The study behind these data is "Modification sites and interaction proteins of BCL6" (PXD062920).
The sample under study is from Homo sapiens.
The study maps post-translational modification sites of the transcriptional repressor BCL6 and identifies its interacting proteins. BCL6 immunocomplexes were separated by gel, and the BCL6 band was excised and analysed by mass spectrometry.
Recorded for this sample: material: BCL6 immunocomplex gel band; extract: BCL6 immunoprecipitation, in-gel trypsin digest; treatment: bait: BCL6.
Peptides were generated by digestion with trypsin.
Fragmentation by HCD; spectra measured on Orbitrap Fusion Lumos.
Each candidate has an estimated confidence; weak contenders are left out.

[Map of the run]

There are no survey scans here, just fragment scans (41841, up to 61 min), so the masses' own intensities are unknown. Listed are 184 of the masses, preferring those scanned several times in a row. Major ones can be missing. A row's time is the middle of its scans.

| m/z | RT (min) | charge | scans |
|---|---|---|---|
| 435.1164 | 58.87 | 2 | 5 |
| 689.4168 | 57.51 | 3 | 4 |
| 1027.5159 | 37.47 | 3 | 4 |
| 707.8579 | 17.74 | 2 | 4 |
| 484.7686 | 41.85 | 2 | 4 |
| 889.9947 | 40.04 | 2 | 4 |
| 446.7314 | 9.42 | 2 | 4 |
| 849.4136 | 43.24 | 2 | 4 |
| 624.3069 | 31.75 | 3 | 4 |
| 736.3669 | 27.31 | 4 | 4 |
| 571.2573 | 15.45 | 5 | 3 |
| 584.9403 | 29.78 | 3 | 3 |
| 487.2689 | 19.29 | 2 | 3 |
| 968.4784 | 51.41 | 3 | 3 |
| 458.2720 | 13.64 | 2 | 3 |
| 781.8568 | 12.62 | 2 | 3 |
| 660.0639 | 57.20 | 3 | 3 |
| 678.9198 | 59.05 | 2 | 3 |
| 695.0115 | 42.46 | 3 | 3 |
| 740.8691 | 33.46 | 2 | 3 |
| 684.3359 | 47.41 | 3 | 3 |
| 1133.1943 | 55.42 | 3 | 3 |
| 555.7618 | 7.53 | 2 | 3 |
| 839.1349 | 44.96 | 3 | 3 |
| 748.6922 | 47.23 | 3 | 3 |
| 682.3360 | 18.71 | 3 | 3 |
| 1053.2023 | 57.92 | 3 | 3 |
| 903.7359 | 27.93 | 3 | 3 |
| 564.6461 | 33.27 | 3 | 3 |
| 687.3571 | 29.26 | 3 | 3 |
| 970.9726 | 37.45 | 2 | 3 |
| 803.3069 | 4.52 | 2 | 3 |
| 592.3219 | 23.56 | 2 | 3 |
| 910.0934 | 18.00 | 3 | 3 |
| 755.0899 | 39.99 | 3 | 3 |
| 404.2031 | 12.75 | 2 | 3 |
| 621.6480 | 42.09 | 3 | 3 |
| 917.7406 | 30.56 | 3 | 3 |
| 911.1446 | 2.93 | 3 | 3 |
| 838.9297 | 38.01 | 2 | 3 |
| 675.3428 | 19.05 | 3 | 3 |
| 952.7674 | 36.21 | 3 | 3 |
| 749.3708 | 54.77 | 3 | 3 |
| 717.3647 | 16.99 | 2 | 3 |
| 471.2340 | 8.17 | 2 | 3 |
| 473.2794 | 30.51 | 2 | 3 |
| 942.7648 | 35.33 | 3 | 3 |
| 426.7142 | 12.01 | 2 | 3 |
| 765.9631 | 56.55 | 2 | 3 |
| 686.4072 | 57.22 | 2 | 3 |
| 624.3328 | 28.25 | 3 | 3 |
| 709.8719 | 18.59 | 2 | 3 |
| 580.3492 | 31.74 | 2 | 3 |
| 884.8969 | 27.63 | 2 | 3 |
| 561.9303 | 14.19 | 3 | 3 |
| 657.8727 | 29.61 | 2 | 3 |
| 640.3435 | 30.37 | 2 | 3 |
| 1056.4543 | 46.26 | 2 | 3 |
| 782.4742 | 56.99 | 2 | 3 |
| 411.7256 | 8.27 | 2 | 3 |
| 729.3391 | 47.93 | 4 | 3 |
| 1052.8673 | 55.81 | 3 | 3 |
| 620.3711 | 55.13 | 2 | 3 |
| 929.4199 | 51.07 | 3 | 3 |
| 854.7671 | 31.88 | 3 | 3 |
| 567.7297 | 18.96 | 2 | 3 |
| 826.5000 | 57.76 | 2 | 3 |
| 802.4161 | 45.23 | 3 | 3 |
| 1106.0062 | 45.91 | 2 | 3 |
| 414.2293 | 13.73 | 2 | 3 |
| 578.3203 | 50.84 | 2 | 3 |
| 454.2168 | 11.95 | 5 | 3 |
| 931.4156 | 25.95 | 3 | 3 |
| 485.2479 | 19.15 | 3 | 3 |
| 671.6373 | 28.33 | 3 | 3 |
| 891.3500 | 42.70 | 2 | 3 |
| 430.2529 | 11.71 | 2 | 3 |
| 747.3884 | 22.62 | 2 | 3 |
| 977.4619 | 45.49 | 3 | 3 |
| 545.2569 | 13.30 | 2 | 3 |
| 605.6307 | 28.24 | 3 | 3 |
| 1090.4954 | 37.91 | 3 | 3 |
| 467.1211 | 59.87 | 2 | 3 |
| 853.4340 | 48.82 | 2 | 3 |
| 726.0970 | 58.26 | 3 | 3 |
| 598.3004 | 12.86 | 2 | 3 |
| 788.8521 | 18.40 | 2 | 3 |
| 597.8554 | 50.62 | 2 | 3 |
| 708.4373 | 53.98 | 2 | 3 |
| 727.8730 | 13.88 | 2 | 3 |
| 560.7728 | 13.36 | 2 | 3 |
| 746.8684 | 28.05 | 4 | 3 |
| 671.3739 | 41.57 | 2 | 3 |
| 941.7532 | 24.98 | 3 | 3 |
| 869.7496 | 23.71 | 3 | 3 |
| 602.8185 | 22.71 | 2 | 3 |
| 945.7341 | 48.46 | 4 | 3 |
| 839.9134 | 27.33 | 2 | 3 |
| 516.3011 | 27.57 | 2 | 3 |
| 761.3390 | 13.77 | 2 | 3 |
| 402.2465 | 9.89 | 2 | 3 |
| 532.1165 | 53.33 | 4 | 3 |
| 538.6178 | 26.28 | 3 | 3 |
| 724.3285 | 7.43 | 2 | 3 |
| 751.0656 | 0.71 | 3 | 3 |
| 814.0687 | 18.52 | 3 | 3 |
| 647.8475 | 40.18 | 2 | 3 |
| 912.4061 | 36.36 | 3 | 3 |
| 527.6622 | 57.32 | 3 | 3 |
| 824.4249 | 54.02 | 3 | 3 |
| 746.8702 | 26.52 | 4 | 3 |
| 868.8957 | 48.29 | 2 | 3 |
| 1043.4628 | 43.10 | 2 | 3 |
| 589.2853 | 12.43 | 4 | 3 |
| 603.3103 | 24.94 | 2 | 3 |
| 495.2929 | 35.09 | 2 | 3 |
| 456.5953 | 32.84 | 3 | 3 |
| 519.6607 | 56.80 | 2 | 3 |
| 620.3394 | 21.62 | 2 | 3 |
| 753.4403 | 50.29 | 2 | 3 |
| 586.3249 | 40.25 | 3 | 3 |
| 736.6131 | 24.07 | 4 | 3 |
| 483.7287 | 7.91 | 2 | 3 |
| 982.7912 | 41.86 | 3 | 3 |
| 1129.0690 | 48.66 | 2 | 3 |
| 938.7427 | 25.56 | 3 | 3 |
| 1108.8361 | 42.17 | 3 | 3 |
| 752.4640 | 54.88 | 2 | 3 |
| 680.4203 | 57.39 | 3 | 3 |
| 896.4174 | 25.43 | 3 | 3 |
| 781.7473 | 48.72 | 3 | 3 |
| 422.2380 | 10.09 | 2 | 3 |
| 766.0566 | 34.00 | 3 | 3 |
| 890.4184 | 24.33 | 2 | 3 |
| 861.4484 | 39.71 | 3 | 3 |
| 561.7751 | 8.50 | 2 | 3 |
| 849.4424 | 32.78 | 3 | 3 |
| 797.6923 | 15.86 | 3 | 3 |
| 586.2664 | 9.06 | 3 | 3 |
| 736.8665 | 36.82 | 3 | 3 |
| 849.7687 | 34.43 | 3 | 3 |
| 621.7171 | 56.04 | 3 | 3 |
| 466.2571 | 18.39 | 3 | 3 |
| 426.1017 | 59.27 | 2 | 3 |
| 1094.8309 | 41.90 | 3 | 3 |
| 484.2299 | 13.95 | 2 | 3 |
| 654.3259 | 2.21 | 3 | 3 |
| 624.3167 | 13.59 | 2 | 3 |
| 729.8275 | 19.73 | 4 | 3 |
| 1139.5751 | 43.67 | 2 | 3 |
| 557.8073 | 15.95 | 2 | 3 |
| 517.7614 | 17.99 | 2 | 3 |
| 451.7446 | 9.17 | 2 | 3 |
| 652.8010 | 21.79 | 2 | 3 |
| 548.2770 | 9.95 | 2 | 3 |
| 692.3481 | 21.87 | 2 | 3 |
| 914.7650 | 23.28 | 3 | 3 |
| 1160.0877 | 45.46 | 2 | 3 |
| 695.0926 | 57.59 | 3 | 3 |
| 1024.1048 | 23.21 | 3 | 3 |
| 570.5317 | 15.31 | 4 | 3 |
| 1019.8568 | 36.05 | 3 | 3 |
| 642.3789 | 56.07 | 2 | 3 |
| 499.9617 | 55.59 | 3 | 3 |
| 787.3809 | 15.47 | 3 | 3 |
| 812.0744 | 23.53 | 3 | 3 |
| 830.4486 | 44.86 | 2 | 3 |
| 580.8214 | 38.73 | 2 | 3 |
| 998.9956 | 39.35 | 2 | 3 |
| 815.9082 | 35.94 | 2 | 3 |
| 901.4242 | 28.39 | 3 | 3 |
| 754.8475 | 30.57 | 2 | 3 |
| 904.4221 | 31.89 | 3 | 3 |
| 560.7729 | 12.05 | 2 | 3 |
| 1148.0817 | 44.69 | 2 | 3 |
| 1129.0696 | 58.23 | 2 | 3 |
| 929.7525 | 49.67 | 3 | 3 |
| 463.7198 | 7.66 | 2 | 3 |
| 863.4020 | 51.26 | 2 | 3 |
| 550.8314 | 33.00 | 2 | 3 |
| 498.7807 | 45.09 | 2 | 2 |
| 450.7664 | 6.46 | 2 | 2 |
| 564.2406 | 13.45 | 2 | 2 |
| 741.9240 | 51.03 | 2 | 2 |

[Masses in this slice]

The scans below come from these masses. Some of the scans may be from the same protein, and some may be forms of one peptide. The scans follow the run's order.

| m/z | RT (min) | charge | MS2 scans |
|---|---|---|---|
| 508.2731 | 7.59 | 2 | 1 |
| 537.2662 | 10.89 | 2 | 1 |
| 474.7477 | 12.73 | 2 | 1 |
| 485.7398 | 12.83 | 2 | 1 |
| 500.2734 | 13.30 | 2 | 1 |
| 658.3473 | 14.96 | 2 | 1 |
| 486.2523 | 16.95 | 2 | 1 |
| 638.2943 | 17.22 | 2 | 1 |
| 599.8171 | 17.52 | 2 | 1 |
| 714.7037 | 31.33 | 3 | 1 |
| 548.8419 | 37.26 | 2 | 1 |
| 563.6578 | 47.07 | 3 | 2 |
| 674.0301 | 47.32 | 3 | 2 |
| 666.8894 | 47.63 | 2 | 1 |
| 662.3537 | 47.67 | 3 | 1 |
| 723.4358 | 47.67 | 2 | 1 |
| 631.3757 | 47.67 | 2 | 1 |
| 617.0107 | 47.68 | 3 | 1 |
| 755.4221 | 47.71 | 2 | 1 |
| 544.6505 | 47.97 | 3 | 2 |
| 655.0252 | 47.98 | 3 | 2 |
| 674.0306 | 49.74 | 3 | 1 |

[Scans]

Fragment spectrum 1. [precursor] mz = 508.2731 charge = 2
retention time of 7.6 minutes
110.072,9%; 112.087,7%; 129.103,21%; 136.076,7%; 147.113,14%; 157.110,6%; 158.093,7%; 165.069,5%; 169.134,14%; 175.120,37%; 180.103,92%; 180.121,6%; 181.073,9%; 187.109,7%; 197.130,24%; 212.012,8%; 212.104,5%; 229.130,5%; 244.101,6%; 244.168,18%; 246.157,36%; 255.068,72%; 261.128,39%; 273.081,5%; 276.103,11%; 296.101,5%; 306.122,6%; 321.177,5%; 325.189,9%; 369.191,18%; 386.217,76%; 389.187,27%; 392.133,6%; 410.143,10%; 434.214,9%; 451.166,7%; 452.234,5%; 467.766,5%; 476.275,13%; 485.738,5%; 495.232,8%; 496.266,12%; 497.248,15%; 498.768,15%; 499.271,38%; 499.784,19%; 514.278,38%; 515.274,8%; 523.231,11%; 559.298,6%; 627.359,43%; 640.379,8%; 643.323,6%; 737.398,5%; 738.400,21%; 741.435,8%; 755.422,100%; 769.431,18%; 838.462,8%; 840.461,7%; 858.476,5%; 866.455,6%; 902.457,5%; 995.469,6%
Peptide call: LM(+15.99)QIQPNR
Confidence in the match: 99%
Source protein: Testis-expressed protein 10 (TEX10, Q9NXF1)
Annotation: 755.42 (y6); 386.22 (y3); 627.36 (y5); 261.13 (b2); 499.27 (p-18(2+)); 514.28 (y4); 175.12 (y1); 389.19 (b3); 197.13 (b2-64); 738.40 (y6-17); 369.19 (y3-17); 497.25 (y4-17); 476.28 (p-64(2+)); 496.27 (y4-18); 276.10 (int(M(+15.99)Q)); 325.19 (b3-64); 838.46 (y7-64); 158.09 (y1-17); 112.09 (R-17 immonium); 157.11 (y1-18); 212.10 (int(PN)); 902.46 (y7)

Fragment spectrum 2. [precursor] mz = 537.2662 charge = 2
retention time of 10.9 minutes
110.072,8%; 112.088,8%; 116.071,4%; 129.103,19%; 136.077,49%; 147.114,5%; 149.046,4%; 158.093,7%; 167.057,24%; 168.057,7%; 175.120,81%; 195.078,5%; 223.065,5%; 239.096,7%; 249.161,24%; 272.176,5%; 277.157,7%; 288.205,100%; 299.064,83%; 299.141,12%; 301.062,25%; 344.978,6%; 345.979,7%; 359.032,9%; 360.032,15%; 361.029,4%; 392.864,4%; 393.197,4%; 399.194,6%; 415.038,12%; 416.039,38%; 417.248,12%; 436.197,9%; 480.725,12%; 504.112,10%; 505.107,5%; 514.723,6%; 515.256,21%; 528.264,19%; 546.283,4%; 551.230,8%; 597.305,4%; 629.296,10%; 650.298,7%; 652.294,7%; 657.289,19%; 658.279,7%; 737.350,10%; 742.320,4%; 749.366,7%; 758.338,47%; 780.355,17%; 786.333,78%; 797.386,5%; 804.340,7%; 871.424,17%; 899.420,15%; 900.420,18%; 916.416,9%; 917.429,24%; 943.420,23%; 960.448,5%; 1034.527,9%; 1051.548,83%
Peptide call: IYQTEELR, carrying a sodium ion in place of a proton (+21.982 Da) at an undetermined site
Confidence in the match: 90%
Source protein: Testis-expressed protein 10 (TEX10, Q9NXF1)
Annotation: 288.21 (y2); 175.12 (y1); 786.33 (b6); 136.08 (Y immonium); 758.34 (a6); 249.16 (a2); 943.42 (y7-17); 528.26 (p-18(2+)); 657.29 (b5); 780.36 (y6-17); 871.42 (a7); 899.42 (b7); 417.25 (y3); 480.73 (y7(2+)); 629.30 (a5); 112.09 (R-17 immonium); 652.29 (y5-17); 158.09 (y1-17); 277.16 (b2); 399.19 (y6(2+)); 960.45 (y7); 797.39 (y6)

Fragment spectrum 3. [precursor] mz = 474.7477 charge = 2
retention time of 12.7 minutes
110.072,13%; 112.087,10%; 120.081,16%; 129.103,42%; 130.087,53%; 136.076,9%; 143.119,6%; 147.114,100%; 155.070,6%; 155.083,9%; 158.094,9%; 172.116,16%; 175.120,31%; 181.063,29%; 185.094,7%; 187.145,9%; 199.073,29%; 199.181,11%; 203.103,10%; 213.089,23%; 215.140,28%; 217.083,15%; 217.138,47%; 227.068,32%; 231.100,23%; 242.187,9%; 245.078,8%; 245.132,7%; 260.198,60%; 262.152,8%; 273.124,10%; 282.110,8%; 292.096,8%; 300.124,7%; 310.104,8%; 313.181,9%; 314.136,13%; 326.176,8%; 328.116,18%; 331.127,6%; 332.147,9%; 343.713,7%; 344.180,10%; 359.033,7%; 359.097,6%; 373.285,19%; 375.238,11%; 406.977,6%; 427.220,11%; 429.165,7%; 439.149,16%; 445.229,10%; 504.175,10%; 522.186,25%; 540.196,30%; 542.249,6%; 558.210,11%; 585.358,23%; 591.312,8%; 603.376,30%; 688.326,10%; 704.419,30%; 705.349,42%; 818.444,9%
Peptide call: EDTETLIK
Confidence in the match: 98%
Source protein: Testis-expressed protein 10 (TEX10, Q9NXF1)
Annotation: 147.11 (y1); 260.20 (y2); 130.09 (y1-17); 129.10 (y1-18); 227.07 (b2-18); 704.42 (y6); 603.38 (y5); 585.36 (y5-18); 373.29 (y3); 328.12 (b3-18); 217.08 (a2); 314.14 (int(TET-18)); 558.21 (b5-18); 445.23 (int(TETL)); 332.15 (int(TET)); 242.19 (y2-18); 245.08 (b2); 343.71 (y6-18(2+))

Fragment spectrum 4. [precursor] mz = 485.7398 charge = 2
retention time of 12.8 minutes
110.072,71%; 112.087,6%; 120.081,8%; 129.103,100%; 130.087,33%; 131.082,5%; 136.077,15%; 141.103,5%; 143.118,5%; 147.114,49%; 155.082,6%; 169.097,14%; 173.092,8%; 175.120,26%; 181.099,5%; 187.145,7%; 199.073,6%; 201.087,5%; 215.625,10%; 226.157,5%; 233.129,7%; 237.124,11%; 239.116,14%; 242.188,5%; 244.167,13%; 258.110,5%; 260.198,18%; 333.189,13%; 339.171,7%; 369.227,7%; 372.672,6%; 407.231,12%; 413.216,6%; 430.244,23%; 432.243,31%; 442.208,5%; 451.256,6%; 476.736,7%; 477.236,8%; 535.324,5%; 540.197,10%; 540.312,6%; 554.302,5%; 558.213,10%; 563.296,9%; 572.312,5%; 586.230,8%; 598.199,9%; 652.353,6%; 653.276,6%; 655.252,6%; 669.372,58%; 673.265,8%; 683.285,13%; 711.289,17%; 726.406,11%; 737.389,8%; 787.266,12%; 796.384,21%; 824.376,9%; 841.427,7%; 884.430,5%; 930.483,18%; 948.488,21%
Relative to scan 3, the neutral mass is about 21.98 Da heavier. Shared peaks include scan 3's y1 and y2. Shifted by that mass: scan 3's y6 to 726.41.
Peptide call: EDTETLIK with a sodium ion in place of a proton (+21.982 Da); the site is not settled
Confidence in the match: 90%
Source protein: Testis-expressed protein 10 (TEX10, Q9NXF1)
Annotation: 129.10 (y1-18); 147.11 (y1); 130.09 (y1-17); 260.20 (y2); 711.29 (b6); 683.29 (a6); 726.41 (y6); 824.38 (b7); 598.20 (b5); 841.43 (y7); 476.74 (p-18(2+)); 242.19 (y2-18)

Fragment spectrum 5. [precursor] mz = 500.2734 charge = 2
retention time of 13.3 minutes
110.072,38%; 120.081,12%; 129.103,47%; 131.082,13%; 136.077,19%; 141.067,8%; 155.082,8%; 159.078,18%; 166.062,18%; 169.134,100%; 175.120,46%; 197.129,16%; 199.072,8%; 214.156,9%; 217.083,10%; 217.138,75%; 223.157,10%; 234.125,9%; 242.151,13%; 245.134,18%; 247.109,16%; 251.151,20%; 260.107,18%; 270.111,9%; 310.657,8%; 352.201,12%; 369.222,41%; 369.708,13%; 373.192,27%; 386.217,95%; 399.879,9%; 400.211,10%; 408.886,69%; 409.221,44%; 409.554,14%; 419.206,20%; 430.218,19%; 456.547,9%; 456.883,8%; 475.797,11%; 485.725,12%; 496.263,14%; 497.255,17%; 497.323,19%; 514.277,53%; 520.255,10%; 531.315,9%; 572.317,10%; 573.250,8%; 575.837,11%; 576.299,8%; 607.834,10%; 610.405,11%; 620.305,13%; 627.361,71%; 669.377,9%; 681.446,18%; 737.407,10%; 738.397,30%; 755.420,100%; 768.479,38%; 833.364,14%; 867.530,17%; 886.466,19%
Compared with scan 1, this peptide measures about 16.00 Da lighter. The peaks in common include scan 1's y1, y3, y4, y5 and y6. Shifted by that mass: that scan's b2 to 245.13, b3 to 373.19, y7 to 886.47.
Peptide call: LMQIQPNR
Confidence in the match: 99%
Source protein: Testis-expressed protein 10 (TEX10, Q9NXF1)
Annotation: 755.42 (y6); 386.22 (y3); 217.14 (a2); 627.36 (y5); 514.28 (y4); 175.12 (y1); 738.40 (y6-17); 373.19 (b3); 886.47 (y7); 245.13 (b2); 497.26 (y4-17); 496.26 (y4-18)
Likely interfering peptide: ASEAEM(+15.99)VSAIKPPR, 3+, precursor 501.26. Ions: 159.08 (b2); 497.32 (y4); 610.41 (y5); 681.45 (y6); 768.48 (y7)

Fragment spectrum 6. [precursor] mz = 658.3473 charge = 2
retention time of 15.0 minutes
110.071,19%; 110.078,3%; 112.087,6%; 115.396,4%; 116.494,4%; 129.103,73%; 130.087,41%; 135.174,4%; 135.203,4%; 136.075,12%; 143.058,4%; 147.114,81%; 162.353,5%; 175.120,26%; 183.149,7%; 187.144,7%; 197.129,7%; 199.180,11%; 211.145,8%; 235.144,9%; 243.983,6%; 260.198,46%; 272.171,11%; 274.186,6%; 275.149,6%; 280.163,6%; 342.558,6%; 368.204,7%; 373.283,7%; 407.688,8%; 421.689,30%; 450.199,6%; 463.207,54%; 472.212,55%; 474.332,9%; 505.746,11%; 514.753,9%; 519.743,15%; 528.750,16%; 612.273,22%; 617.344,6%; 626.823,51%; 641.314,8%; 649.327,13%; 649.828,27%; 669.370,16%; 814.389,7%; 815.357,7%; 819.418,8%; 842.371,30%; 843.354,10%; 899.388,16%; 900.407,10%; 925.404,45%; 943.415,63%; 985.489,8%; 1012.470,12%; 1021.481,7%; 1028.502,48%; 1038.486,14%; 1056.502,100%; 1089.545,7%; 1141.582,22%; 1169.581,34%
Compared with scan 3, the neutral mass is about 367.20 Da heavier. The peaks in common include scan 3's y1, y2 and y3. Shifted by that mass: that scan's b2 to 612.27 (b5 here).
Peptide call: PNREDTETLIK
Confidence in the match: 99%
Source protein: Testis-expressed protein 10 (TEX10, Q9NXF1)
Annotation: 1056.50 (b9); 147.11 (y1); 129.10 (y1-18); 943.42 (b8); 472.21 (b8(2+)); 463.21 (b8-18(2+)); 1028.50 (a9); 260.20 (y2); 925.40 (b8-18); 130.09 (y1-17); 1169.58 (b10); 421.69 (b7(2+)); 842.37 (b7); 649.83 (p-17(2+)); 612.27 (b5); 528.75 (b9(2+)); 519.74 (b9-18(2+)); 1038.49 (b9-18); 474.33 (y4); 373.28 (y3); 368.20 (b3); 112.09 (R-17 immonium)

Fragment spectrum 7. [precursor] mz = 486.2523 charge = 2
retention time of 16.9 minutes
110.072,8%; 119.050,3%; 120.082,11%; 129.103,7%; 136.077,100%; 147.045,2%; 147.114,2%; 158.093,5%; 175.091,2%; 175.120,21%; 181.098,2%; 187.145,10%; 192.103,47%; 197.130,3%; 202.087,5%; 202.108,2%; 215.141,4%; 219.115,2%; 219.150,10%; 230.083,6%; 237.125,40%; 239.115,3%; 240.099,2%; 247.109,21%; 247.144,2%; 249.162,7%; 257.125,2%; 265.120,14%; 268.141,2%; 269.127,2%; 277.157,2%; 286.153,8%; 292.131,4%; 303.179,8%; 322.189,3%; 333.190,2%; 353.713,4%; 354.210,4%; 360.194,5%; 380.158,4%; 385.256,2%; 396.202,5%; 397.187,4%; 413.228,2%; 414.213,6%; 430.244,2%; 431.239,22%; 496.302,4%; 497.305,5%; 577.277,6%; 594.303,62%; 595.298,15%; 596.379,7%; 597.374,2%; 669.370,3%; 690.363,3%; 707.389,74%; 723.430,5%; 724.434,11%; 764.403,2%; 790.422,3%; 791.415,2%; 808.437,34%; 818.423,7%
Peptide call: YTLYQQR
Confidence in the match: 99%
Source protein: Testis-expressed protein 10 (TEX10, Q9NXF1)
Annotation: 136.08 (Y immonium); 707.39 (y5); 594.30 (y4); 237.13 (a2); 808.44 (y6); 431.24 (y3); 175.12 (y1); 247.11 (b2-18); 265.12 (b2); 187.15 (int(TL-28)); 286.15 (y2-17); 303.18 (y2); 249.16 (int(LY-28)); 414.21 (y3-17); 577.28 (y4-17); 360.19 (b3-18); 158.09 (y1-17); 292.13 (int(YQ)); 215.14 (int(TL)); 197.13 (int(TL-18)); 690.36 (y5-17); 790.42 (y6-18); 413.23 (y3-18); 277.16 (int(LY)); 257.13 (int(QQ)); 791.42 (y6-17)

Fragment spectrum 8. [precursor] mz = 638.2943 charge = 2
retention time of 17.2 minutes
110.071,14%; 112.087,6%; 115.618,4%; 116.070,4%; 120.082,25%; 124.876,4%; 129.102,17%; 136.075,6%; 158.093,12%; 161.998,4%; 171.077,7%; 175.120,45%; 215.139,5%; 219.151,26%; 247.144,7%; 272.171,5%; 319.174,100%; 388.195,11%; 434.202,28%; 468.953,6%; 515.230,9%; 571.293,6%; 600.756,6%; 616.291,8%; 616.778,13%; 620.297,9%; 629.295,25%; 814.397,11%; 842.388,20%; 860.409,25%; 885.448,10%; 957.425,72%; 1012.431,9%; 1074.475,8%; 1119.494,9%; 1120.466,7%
Peptide call: no confident match

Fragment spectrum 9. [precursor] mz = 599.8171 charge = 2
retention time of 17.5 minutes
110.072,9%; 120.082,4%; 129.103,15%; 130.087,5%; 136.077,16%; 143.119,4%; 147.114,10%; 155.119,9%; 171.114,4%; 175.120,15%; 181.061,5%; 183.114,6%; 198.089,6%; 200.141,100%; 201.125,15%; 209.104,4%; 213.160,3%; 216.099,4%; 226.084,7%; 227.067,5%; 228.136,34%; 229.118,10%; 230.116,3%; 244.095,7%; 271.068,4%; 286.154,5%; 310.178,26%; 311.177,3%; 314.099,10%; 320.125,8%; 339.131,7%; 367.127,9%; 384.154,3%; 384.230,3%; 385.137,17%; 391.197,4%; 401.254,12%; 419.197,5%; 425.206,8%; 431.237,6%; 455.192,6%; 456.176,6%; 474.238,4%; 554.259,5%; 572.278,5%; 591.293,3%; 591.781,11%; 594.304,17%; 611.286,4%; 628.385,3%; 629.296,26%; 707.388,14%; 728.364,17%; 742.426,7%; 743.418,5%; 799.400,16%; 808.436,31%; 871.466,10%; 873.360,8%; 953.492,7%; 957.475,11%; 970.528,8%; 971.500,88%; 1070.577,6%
Compared with scan 7, the neutral mass is about 227.13 Da heavier. Recurring here: that scan's y1, y3, y4, y5 and y6.
Peptide call: (+57.02)-AVYTLYQQR
Confidence in the match: 80%
Source protein: Testis-expressed protein 10 (TEX10, Q9NXF1), if the peptide is right
Annotation: 200.14 (a2); 971.50 (y7); 228.14 (b2); 808.44 (y6); 594.30 (y4); 136.08 (Y immonium); 175.12 (y1); 707.39 (y5); 953.49 (y7-18); 431.24 (y3); 1070.58 (y8); 286.15 (y2-17); 474.24 (b4-18); 391.20 (b3)

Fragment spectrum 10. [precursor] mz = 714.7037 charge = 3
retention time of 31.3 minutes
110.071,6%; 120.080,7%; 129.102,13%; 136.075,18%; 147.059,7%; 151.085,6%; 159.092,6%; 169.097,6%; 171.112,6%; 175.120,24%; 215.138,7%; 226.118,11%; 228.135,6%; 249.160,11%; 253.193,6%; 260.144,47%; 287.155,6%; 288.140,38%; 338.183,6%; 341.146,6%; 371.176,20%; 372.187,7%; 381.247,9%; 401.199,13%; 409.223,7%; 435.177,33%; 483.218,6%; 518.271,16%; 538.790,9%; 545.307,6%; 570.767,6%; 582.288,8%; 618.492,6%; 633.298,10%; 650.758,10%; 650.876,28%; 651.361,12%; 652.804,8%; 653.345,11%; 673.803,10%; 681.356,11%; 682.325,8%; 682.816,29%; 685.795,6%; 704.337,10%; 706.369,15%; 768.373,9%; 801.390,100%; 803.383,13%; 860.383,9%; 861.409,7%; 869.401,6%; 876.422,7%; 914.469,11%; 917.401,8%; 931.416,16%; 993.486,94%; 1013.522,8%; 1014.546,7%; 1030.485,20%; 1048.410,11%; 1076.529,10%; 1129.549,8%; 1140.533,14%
Peptide call: (+57.02)-IYDPQEGAVVVLPADSQQR
Confidence in the match: 75%
Other contenders: IYDPQE(+57.02)GAVVVLPADSQQR (5%)
The fragments leave the site open.
Source protein: Testis-expressed protein 10 (TEX10, Q9NXF1), if the peptide is right
Annotation (top candidate): 801.39 (y7); 175.12 (y1); 1030.49 (b9); 136.08 (Y immonium); 518.27 (y4); 931.42 (b8); 401.20 (y7(2+)); 914.47 (y8); 633.30 (y5); 704.34 (y6); 860.38 (b7); 1129.55 (b10); 582.29 (int(PQEGAV)); 1013.52 (y9); 228.14 (int(GAV)); 483.22 (int(PQEGA)); 171.11 (b1); 341.15 (int(DPQ))

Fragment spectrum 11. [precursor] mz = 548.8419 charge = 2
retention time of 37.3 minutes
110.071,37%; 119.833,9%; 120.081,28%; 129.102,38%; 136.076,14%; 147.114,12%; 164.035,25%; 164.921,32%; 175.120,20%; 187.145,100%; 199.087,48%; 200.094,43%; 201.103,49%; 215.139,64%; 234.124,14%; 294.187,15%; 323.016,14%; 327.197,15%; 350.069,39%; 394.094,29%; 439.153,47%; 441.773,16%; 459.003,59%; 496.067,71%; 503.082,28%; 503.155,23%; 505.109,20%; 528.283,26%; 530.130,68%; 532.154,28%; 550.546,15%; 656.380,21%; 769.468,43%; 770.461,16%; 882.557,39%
Peptide call: TLLLKFFSK
Confidence in the match: 99%
Source protein: Testis-expressed protein 10 (TEX10, Q9NXF1)
Annotation: 187.15 (a2); 215.14 (b2); 769.47 (y6); 882.56 (y7); 129.10 (y1-18); 120.08 (F immonium); 528.28 (y4); 656.38 (y5); 441.77 (y7(2+)); 147.11 (y1)

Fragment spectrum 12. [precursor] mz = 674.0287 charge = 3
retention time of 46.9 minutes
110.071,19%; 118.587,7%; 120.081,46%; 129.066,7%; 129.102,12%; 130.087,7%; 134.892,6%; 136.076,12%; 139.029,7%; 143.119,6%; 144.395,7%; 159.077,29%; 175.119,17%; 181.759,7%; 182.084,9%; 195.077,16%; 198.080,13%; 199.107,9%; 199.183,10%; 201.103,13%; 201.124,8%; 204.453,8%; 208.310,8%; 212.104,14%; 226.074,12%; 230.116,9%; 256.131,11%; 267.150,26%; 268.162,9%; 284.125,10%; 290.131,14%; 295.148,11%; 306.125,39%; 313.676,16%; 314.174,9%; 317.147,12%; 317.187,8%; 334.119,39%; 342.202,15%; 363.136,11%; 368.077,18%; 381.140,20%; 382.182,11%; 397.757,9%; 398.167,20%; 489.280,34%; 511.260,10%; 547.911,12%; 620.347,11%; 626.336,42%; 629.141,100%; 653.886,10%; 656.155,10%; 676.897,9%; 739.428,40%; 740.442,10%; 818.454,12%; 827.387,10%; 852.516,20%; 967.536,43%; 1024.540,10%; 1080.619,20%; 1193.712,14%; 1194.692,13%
Peptide call: NPE(+57.02)LSTQLIDIIHTAAAR
Confidence in the match: 85%
Source protein: Testis-expressed protein 10 (TEX10, Q9NXF1)
Annotation: 967.54 (y9); 626.34 (y6); 739.43 (y7); 489.28 (y5); 381.14 (b3-17); 1080.62 (y10); 852.52 (y8); 398.17 (b3); 110.07 (H immonium); 175.12 (y1); 313.68 (y6(2+)); 195.08 (b2-17); 342.20 (int(LID)); 212.10 (b2); 1193.71 (y11); 317.15 (int(STQ)); 511.26 (b4); 827.39 (b7); 317.19 (y3)

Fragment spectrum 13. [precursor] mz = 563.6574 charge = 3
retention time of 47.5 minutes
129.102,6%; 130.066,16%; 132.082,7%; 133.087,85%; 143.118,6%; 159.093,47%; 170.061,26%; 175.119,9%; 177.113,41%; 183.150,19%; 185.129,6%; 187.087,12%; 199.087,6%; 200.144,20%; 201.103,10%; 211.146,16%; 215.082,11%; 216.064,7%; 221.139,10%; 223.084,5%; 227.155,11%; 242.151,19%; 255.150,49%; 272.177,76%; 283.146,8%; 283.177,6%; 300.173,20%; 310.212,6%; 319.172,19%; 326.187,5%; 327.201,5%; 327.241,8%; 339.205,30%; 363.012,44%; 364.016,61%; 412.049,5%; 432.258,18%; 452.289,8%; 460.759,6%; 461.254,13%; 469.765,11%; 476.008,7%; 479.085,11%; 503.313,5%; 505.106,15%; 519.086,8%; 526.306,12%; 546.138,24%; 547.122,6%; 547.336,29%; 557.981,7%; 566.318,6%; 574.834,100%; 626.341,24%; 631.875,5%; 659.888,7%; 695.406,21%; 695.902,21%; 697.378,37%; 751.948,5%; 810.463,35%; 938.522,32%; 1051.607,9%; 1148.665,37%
Peptide call: WLAGLPLQLAH(+57.02)LGSR
Confidence in the match: 90%
Source protein: Testis-expressed protein 10 (TEX10, Q9NXF1)
Annotation: 574.83 (y10(2+)); 272.18 (a2); 159.09 (W immonium); 1148.67 (y10); 697.38 (y6); 810.46 (y7); 938.52 (y8); 339.21 (int(PLQ)); 626.34 (y5); 695.90 (y13(2+) iso1); 695.41 (y13(2+)); 300.17 (b2); 183.15 (int(LP-28)); 319.17 (y3); 242.15 (int(LQ)); 432.26 (y4); 211.15 (int(LP)); 461.25 (y8-17(2+)); 526.31 (y9(2+)); 469.77 (y8(2+)); 175.12 (y1); 1051.61 (y9); 452.29 (int(LPLQ)); 659.89 (y12(2+)); 557.98 (p-17(3+)); 566.32 (y10-17(2+)); 460.76 (y8-18(2+)); 185.13 (int(LA)); 751.95 (y14(2+))

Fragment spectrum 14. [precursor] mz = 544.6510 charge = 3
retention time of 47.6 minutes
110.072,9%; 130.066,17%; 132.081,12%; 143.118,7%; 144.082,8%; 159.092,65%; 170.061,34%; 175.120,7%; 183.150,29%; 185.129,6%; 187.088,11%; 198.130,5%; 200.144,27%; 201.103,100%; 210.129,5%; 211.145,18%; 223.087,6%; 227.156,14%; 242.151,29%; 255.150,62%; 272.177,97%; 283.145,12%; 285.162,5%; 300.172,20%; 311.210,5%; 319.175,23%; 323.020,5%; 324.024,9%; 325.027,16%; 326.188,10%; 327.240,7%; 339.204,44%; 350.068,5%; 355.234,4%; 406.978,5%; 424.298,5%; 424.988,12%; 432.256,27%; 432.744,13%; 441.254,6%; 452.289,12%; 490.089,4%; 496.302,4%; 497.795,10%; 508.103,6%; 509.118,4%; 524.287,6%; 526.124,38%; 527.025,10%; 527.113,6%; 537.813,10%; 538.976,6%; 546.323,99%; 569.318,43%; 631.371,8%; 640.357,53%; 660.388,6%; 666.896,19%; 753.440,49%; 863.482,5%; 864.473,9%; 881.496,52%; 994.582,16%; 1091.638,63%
Relative to scan 13, this peptide measures about 57.02 Da lighter. The peaks in common include that scan's b2, y1, y3 and y4. Shifted by that mass, divided by the ion's charge: scan 13's y5 to 569.32, y6 to 640.36, y7 to 753.44, y8 to 881.50, y8(2+) to 441.25.
Peptide call: WLAGLPLQLAHLGSR
Confidence in the match: 99%
Source protein: Testis-expressed protein 10 (TEX10, Q9NXF1)
Annotation: 546.32 (y10(2+)); 272.18 (a2); 159.09 (W immonium); 1091.64 (y10); 640.36 (y6); 881.50 (y8); 753.44 (y7); 339.20 (int(PLQ)); 569.32 (y5); 242.15 (int(LQ)); 183.15 (int(LP-28)); 432.26 (y4); 319.18 (y3); 300.17 (b2); 666.90 (y13(2+)); 211.15 (int(LP)); 994.58 (y9); 432.74 (y8-17(2+)); 452.29 (int(LPLQ)); 497.80 (y9(2+)); 537.81 (y10-17(2+)); 864.47 (y8-17); 110.07 (H immonium); 631.37 (y12(2+)); 175.12 (y1); 538.98 (p-17(3+)); 185.13 (int(LA)); 660.39 (int(PLQLAH)); 441.25 (y8(2+)); 863.48 (y8-18); 285.16 (y5(2+)); 355.23 (int(LQL))

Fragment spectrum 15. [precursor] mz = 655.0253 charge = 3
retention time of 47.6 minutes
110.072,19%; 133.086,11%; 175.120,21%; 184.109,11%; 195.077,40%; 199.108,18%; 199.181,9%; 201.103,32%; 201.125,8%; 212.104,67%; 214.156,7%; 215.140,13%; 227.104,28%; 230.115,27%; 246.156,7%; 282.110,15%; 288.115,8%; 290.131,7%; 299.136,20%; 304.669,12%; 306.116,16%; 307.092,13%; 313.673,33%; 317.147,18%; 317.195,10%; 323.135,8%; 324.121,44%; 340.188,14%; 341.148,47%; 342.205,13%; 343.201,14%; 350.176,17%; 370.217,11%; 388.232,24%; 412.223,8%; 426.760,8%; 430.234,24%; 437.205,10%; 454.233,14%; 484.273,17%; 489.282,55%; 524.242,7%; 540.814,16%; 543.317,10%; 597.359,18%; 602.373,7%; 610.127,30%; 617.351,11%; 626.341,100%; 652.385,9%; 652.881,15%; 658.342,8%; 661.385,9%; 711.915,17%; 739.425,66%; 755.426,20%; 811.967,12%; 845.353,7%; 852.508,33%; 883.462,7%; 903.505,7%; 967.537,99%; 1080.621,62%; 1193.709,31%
Against scan 12, the neutral mass is about 57.01 Da lighter. Recurring here: that scan's y5, y6, y6(2+), y7, y8, y9, y10 and y11. Shifted by that mass: that scan's b3 to 341.15.
Peptide call: NPELSTQLIDIIHTAAAR
Confidence in the match: 99%
Source protein: Testis-expressed protein 10 (TEX10, Q9NXF1)
Annotation: 626.34 (y6); 967.54 (y9); 212.10 (b2); 739.43 (y7); 1080.62 (y10); 489.28 (y5); 341.15 (b3); 324.12 (b3-17); 195.08 (b2-17); 852.51 (y8); 313.67 (y6(2+)); 1193.71 (y11); 227.10 (int(PE)); 230.12 (int(TQ)); 388.23 (y4); 430.23 (int(LSTQ)); 175.12 (y1); 299.14 (int(STQ-18)); 755.43 (y14(2+)); 110.07 (H immonium); 597.36 (y11(2+)); 199.11 (int(PE-28)); 317.15 (int(STQ)); 711.92 (y13(2+)); 484.27 (y9(2+)); 540.81 (y10(2+)); 340.19 (int(PEL)); 454.23 (b4); 343.20 (int(TQL)); 342.21 (int(LID)); 811.97 (y15(2+)); 304.67 (y6-18(2+)); 184.11 (a2); 370.22 (y7(2+)); 437.21 (b4-17); 317.20 (y3); 661.39 (y12(2+)); 652.39 (y12-18(2+)); 426.76 (y8(2+)); 323.14 (b3-18); 201.13 (int(LS)); 883.46 (b8); 246.16 (y2); 524.24 (b5-17)

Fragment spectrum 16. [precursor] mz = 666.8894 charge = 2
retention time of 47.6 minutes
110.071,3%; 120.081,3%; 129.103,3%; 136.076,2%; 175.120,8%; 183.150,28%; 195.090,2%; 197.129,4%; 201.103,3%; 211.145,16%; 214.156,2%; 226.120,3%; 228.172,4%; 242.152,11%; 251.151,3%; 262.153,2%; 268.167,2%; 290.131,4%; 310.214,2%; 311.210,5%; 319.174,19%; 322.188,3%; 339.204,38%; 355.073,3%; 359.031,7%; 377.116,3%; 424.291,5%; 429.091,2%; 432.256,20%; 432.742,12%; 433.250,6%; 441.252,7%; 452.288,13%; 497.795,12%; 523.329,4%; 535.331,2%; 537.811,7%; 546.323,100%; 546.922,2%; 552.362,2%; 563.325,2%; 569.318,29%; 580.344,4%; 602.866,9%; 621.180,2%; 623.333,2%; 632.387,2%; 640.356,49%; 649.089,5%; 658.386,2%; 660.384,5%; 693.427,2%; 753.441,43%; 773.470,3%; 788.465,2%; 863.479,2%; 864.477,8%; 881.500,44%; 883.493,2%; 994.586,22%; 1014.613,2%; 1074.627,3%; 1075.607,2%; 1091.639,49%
Relative to scan 14, this peptide measures about 299.17 Da lighter. The peaks in common include scan 14's y6, y7, y8, y8(2+), y9, y9(2+), y10 and y10(2+).
Peptide call: AGLPLQLAHLGSR
Confidence in the match: 99%
Source protein: Testis-expressed protein 10 (TEX10, Q9NXF1)
Annotation: 546.32 (y10(2+)); 1091.64 (y10); 640.36 (y6); 881.50 (y8); 753.44 (y7); 339.20 (b4); 569.32 (y5); 183.15 (int(LP-28)); 994.59 (y9); 432.26 (y4); 319.17 (y3); 211.15 (int(LP)); 452.29 (b5); 432.74 (y8-17(2+)); 497.80 (y9(2+)); 242.15 (b3); 602.87 (y11(2+)); 175.12 (y1); 864.48 (y8-17); 537.81 (y10-17(2+)); 441.25 (y8(2+)); 311.21 (a4); 660.38 (int(PLQLAH)); 424.29 (a5); 580.34 (b6); 523.33 (int(PLQLA)); 110.07 (H immonium); 322.19 (int(LAH)); 251.15 (int(HL)); 214.16 (a3); 262.15 (y2); 693.43 (b7); 563.33 (b6-17); 623.33 (y6-17); 658.39 (p-17(2+)); 1014.61 (b10); 268.17 (int(GLP))

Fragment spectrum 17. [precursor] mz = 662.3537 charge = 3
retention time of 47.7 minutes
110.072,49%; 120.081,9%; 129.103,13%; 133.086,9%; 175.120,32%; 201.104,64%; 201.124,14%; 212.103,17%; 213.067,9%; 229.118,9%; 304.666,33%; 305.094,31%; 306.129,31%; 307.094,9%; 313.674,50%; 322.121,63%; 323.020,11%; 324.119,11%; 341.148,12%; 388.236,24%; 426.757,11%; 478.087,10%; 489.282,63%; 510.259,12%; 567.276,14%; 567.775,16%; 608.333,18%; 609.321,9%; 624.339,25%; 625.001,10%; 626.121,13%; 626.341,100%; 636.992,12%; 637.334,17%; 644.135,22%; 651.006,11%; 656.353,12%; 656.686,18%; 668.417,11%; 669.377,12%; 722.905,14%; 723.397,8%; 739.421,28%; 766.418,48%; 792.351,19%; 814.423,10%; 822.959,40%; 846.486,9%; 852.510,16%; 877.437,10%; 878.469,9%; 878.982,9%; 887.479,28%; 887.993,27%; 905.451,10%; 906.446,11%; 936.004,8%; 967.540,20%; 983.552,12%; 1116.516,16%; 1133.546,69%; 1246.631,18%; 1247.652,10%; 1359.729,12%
Peptide call: none found

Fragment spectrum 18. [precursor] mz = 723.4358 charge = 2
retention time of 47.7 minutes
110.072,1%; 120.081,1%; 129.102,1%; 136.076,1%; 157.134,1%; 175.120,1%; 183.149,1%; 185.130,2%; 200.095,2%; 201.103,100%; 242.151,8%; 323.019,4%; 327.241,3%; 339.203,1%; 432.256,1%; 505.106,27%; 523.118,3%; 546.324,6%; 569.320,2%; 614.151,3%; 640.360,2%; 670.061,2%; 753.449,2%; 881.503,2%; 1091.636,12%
Against scan 16, this peptide measures about 113.09 Da heavier. The peaks in common include that scan's y1, y4, y5, y6, y7, y8, y10 and y10(2+).
Peptide call: LAGLPLQLAHLGSR
Confidence in the match: 99%
Source protein: Testis-expressed protein 10 (TEX10, Q9NXF1)
Annotation: 1091.64 (y10); 242.15 (b3); 546.32 (y10(2+)); 185.13 (b2); 753.45 (y7); 640.36 (y6); 569.32 (y5); 881.50 (y8); 339.20 (int(PLQ)); 157.13 (a2); 432.26 (y4); 110.07 (H immonium); 175.12 (y1)

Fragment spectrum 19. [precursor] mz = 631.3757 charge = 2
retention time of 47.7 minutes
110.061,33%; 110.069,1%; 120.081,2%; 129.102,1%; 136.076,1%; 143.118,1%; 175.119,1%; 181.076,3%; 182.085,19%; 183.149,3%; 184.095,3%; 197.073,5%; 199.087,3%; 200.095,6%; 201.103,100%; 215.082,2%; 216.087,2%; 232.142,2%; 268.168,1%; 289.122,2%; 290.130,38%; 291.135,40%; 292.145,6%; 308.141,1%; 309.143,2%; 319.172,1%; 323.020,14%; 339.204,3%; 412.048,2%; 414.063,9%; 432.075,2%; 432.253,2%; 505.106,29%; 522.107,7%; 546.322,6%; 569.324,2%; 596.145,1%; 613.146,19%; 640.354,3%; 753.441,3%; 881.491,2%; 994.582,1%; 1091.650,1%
Against scan 16, this peptide measures about 71.03 Da lighter. Recurring here: scan 16's y4, y5, y6, y7, y8, y9, y10 and y10(2+).
Peptide call: GLPLQLAHLGSR
Confidence in the match: 90%
Source protein: Testis-expressed protein 10 (TEX10, Q9NXF1)
Annotation: 546.32 (y10(2+)); 640.35 (y6); 753.44 (y7); 881.49 (y8); 569.32 (y5); 432.25 (y4); 110.07 (H immonium); 994.58 (y9); 143.12 (a2); 175.12 (y1); 1091.65 (y10); 319.17 (y3); 268.17 (b3)

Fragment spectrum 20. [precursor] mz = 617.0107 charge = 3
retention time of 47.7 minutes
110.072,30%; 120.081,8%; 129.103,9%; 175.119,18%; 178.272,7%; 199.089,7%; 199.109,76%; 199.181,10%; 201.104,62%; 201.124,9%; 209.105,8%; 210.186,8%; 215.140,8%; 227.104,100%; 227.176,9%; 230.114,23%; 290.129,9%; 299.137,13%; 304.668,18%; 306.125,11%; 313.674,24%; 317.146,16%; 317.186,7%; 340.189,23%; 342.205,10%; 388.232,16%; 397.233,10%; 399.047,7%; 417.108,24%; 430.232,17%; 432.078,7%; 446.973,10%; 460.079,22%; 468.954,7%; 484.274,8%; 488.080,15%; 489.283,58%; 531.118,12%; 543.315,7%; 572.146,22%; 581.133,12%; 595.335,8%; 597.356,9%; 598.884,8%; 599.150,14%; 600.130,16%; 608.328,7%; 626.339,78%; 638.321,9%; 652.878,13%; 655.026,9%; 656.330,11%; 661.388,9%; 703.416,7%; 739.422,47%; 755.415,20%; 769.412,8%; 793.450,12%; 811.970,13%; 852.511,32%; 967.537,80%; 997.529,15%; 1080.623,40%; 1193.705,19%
Relative to scan 15, this peptide measures about 114.04 Da lighter. Shared peaks include scan 15's y8, y9, y9(2+), y10, y11, y11(2+), y12(2+) and y15(2+). Shifted by that mass: scan 15's b3 to 227.10 (b2 here), b4 to 340.19 (b3 here), b8 to 769.41 (b7 here).
Peptide call: PELSTQLIDIIHTAAAR
Confidence in the match: 99%
Source protein: Testis-expressed protein 10 (TEX10, Q9NXF1)
Annotation: 227.10 (b2); 967.54 (y9); 626.34 (y6); 199.11 (a2); 489.28 (y5); 739.42 (y7); 1080.62 (y10); 852.51 (y8); 110.07 (H immonium); 313.67 (y6(2+)); 230.11 (int(TQ)); 340.19 (b3); 1193.71 (y11); 175.12 (y1); 304.67 (y6-18(2+)); 430.23 (int(LSTQ)); 317.15 (int(STQ)); 388.23 (y4); 997.53 (b9); 299.14 (int(STQ-18)); 652.88 (y12-17(2+)); 811.97 (y15(2+)); 656.33 (b6); 342.21 (int(LID)); 199.18 (int(LI-28)); 201.12 (int(LS)); 227.18 (int(LI)); 638.32 (b6-18); 661.39 (y12(2+)); 597.36 (y11(2+)); 484.27 (y9(2+)); 769.41 (b7); 608.33 (y6-18)

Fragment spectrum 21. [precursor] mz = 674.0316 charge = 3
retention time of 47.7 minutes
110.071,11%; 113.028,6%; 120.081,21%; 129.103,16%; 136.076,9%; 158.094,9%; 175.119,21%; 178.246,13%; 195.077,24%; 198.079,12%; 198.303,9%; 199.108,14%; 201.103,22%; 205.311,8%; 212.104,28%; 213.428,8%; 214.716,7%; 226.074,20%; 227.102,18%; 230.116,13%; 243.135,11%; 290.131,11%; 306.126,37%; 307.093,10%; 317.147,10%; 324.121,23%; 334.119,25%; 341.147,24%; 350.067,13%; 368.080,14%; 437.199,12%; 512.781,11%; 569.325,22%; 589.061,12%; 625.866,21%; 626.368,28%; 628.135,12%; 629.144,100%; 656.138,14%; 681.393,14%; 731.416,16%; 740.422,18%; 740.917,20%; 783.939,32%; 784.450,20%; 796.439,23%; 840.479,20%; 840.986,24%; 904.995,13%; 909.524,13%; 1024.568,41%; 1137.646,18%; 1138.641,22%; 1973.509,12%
Compared with scan 15, the neutral mass is about 57.02 Da heavier. Shared peaks include that scan's b2, b3 and y1. Shifted by that mass, divided by the ion's charge: that scan's y7 to 796.44, y8 to 909.52, y9 to 1024.57, y9(2+) to 512.78, y10 to 1137.65.
Peptide call: NPELSTQLIDIIH(+57.02)TAAAR
Confidence in the match: 70%
Source protein: Testis-expressed protein 10 (TEX10, Q9NXF1), if the peptide is right
Annotation: 1024.57 (y9); 783.94 (y14(2+)); 626.37 (y11(2+) iso1); 212.10 (b2); 341.15 (b3); 195.08 (b2-17); 840.99 (y15(2+) iso1); 324.12 (b3-17); 796.44 (y7); 1138.64 (y10 iso1); 569.33 (y10(2+)); 175.12 (y1); 625.87 (y11(2+)); 740.92 (y13(2+) iso1); 840.48 (y15(2+)); 227.10 (int(PE)); 740.42 (y13(2+)); 1137.65 (y10); 731.42 (y13-18(2+)); 199.11 (int(PE-28)); 681.39 (y12-17(2+)); 909.52 (y8); 230.12 (int(TQ)); 905.00 (y16(2+)); 437.20 (b4-17); 243.14 (int(EL)); 512.78 (y9(2+)); 110.07 (H immonium); 317.15 (int(STQ)); 158.09 (y1-17)

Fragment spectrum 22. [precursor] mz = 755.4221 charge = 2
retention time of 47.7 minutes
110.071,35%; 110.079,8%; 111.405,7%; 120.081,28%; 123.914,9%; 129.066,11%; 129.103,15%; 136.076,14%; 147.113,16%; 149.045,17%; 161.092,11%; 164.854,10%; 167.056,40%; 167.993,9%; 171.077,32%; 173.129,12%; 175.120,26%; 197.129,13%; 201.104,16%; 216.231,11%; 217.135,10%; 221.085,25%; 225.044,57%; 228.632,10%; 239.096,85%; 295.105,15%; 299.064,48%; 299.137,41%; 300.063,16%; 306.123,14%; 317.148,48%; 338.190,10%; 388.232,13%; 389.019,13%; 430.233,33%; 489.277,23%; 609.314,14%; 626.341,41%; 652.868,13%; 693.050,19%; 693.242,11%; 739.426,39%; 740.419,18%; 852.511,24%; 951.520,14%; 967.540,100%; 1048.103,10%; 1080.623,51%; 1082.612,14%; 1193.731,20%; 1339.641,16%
Against scan 20, this peptide measures about 339.18 Da lighter. Recurring here: that scan's y1, y4, y5, y6, y7, y8, y9 and y10. Moved by the same mass: scan 20's b6 to 317.15 (b3 here), b7 to 430.23 (b4 here).
Peptide call: STQLIDIIHTAAAR
Confidence in the match: 99%
Source protein: Testis-expressed protein 10 (TEX10, Q9NXF1)
Annotation: 967.54 (y9); 1080.62 (y10); 317.15 (b3); 626.34 (y6); 299.14 (b3-18); 739.43 (y7); 110.07 (H immonium); 430.23 (b4); 171.08 (b2-18); 175.12 (y1); 852.51 (y8); 489.28 (y5); 609.31 (y6-17); 652.87 (y12-17(2+)); 388.23 (y4); 161.09 (a2)

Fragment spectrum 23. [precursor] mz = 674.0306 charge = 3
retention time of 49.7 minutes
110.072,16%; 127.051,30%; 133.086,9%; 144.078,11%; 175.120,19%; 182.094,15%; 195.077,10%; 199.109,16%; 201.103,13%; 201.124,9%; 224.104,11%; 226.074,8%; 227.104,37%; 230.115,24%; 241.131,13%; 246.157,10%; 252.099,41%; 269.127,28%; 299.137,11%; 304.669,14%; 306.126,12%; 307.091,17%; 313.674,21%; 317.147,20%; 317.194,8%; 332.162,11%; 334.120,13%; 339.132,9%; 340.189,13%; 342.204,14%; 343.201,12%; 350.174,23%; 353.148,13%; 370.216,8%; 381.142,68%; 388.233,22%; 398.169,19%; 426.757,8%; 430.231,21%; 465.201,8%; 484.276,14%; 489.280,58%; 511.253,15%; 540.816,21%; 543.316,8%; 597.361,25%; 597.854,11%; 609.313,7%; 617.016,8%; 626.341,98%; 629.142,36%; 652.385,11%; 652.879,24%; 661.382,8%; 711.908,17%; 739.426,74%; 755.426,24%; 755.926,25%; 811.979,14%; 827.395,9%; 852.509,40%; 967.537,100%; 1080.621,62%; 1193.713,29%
Same precursor as scan 12, but 3 min later. A modification may sit on another residue here, which would move the fragments between the two sites. The peaks in common include that scan's y5, y6, y6(2+), y7, y8, y9, y10 and y11.
Peptide call: (+57.02)-NPELSTQLIDIIHTAAAR
Confidence in the match: 65%
Source protein: Testis-expressed protein 10 (TEX10, Q9NXF1), if the peptide is right
Annotation: 967.54 (y9); 626.34 (y6); 739.43 (y7); 381.14 (b3-17); 1080.62 (y10); 489.28 (y5); 252.10 (b2-17); 852.51 (y8); 227.10 (int(PE)); 1193.71 (y11); 269.13 (b2); 597.36 (y11(2+)); 755.93 (y14(2+) iso1); 230.12 (int(TQ)); 755.43 (y14(2+)); 652.88 (y12-17(2+)); 388.23 (y4); 313.67 (y6(2+)); 430.23 (int(LSTQ)); 540.82 (y10(2+)); 317.15 (int(STQ)); 175.12 (y1); 398.17 (b3); 711.91 (y13(2+)); 110.07 (H immonium); 199.11 (int(PE-28)); 511.25 (b4); 811.98 (y15(2+)); 342.20 (int(LID)); 484.28 (y9(2+)); 304.67 (y6-18(2+)); 340.19 (int(PEL)); 241.13 (a2); 343.20 (int(TQL)); 144.08 (a1); 299.14 (int(STQ-18)); 652.39 (y12-18(2+)); 246.16 (y2); 827.40 (b7); 201.12 (int(LS)); 661.38 (y12(2+)); 317.19 (y3); 426.76 (y8(2+)); 370.22 (y7(2+)); 617.02 (y17(3+)); 609.31 (y6-17)

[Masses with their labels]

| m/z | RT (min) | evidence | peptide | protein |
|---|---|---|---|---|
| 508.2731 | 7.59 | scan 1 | LM(+15.99)QIQPNR | TEX10 |
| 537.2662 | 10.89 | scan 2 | IYQTEELR + a sodium ion in place of a proton (+21.982 Da) (site open) | TEX10 |
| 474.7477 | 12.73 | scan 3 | EDTETLIK | TEX10 |
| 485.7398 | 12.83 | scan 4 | EDTETLIK with a sodium ion in place of a proton (+21.982 Da) (unlocalised) | TEX10 |
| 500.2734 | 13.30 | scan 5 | LMQIQPNR | TEX10 |
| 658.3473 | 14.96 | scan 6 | PNREDTETLIK | TEX10 |
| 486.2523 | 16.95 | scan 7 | YTLYQQR | TEX10 |
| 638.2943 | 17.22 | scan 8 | no label | - |
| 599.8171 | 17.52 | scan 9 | (+57.02)-AVYTLYQQR (uncertain) | TEX10, if the peptide is right |
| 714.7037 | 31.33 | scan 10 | (+57.02)-IYDPQEGAVVVLPADSQQR (uncertain) | TEX10, if the peptide is right |
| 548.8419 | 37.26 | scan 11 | TLLLKFFSK | TEX10 |
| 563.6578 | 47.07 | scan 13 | WLAGLPLQLAH(+57.02)LGSR | TEX10 |
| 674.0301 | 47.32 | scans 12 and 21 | NPE(+57.02)LSTQLIDIIHTAAAR | TEX10 |
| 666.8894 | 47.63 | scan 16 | AGLPLQLAHLGSR | TEX10 |
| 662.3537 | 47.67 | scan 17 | no label | - |
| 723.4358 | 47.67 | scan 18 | LAGLPLQLAHLGSR | TEX10 |
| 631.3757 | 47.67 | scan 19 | GLPLQLAHLGSR | TEX10 |
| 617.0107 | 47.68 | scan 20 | PELSTQLIDIIHTAAAR | TEX10 |
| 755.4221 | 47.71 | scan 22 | STQLIDIIHTAAAR | TEX10 |
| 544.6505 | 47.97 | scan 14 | WLAGLPLQLAHLGSR | TEX10 |
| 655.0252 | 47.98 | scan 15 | NPELSTQLIDIIHTAAAR | TEX10 |
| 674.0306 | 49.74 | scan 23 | (+57.02)-NPELSTQLIDIIHTAAAR (uncertain) | TEX10, if the peptide is right |

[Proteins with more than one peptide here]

- Scans 1, 2, 3, 4, 5, 6, 7, 11, 12, 13, 14, 15, 16, 18, 19, 20 and 22: 13 peptides of Testis-expressed protein 10 (TEX10, Q9NXF1). These scans cover residues 489-504, 507-513, 521-537 and 551-583 of its 929 residues. Scans 9, 10, 21 and 23 may belong here too.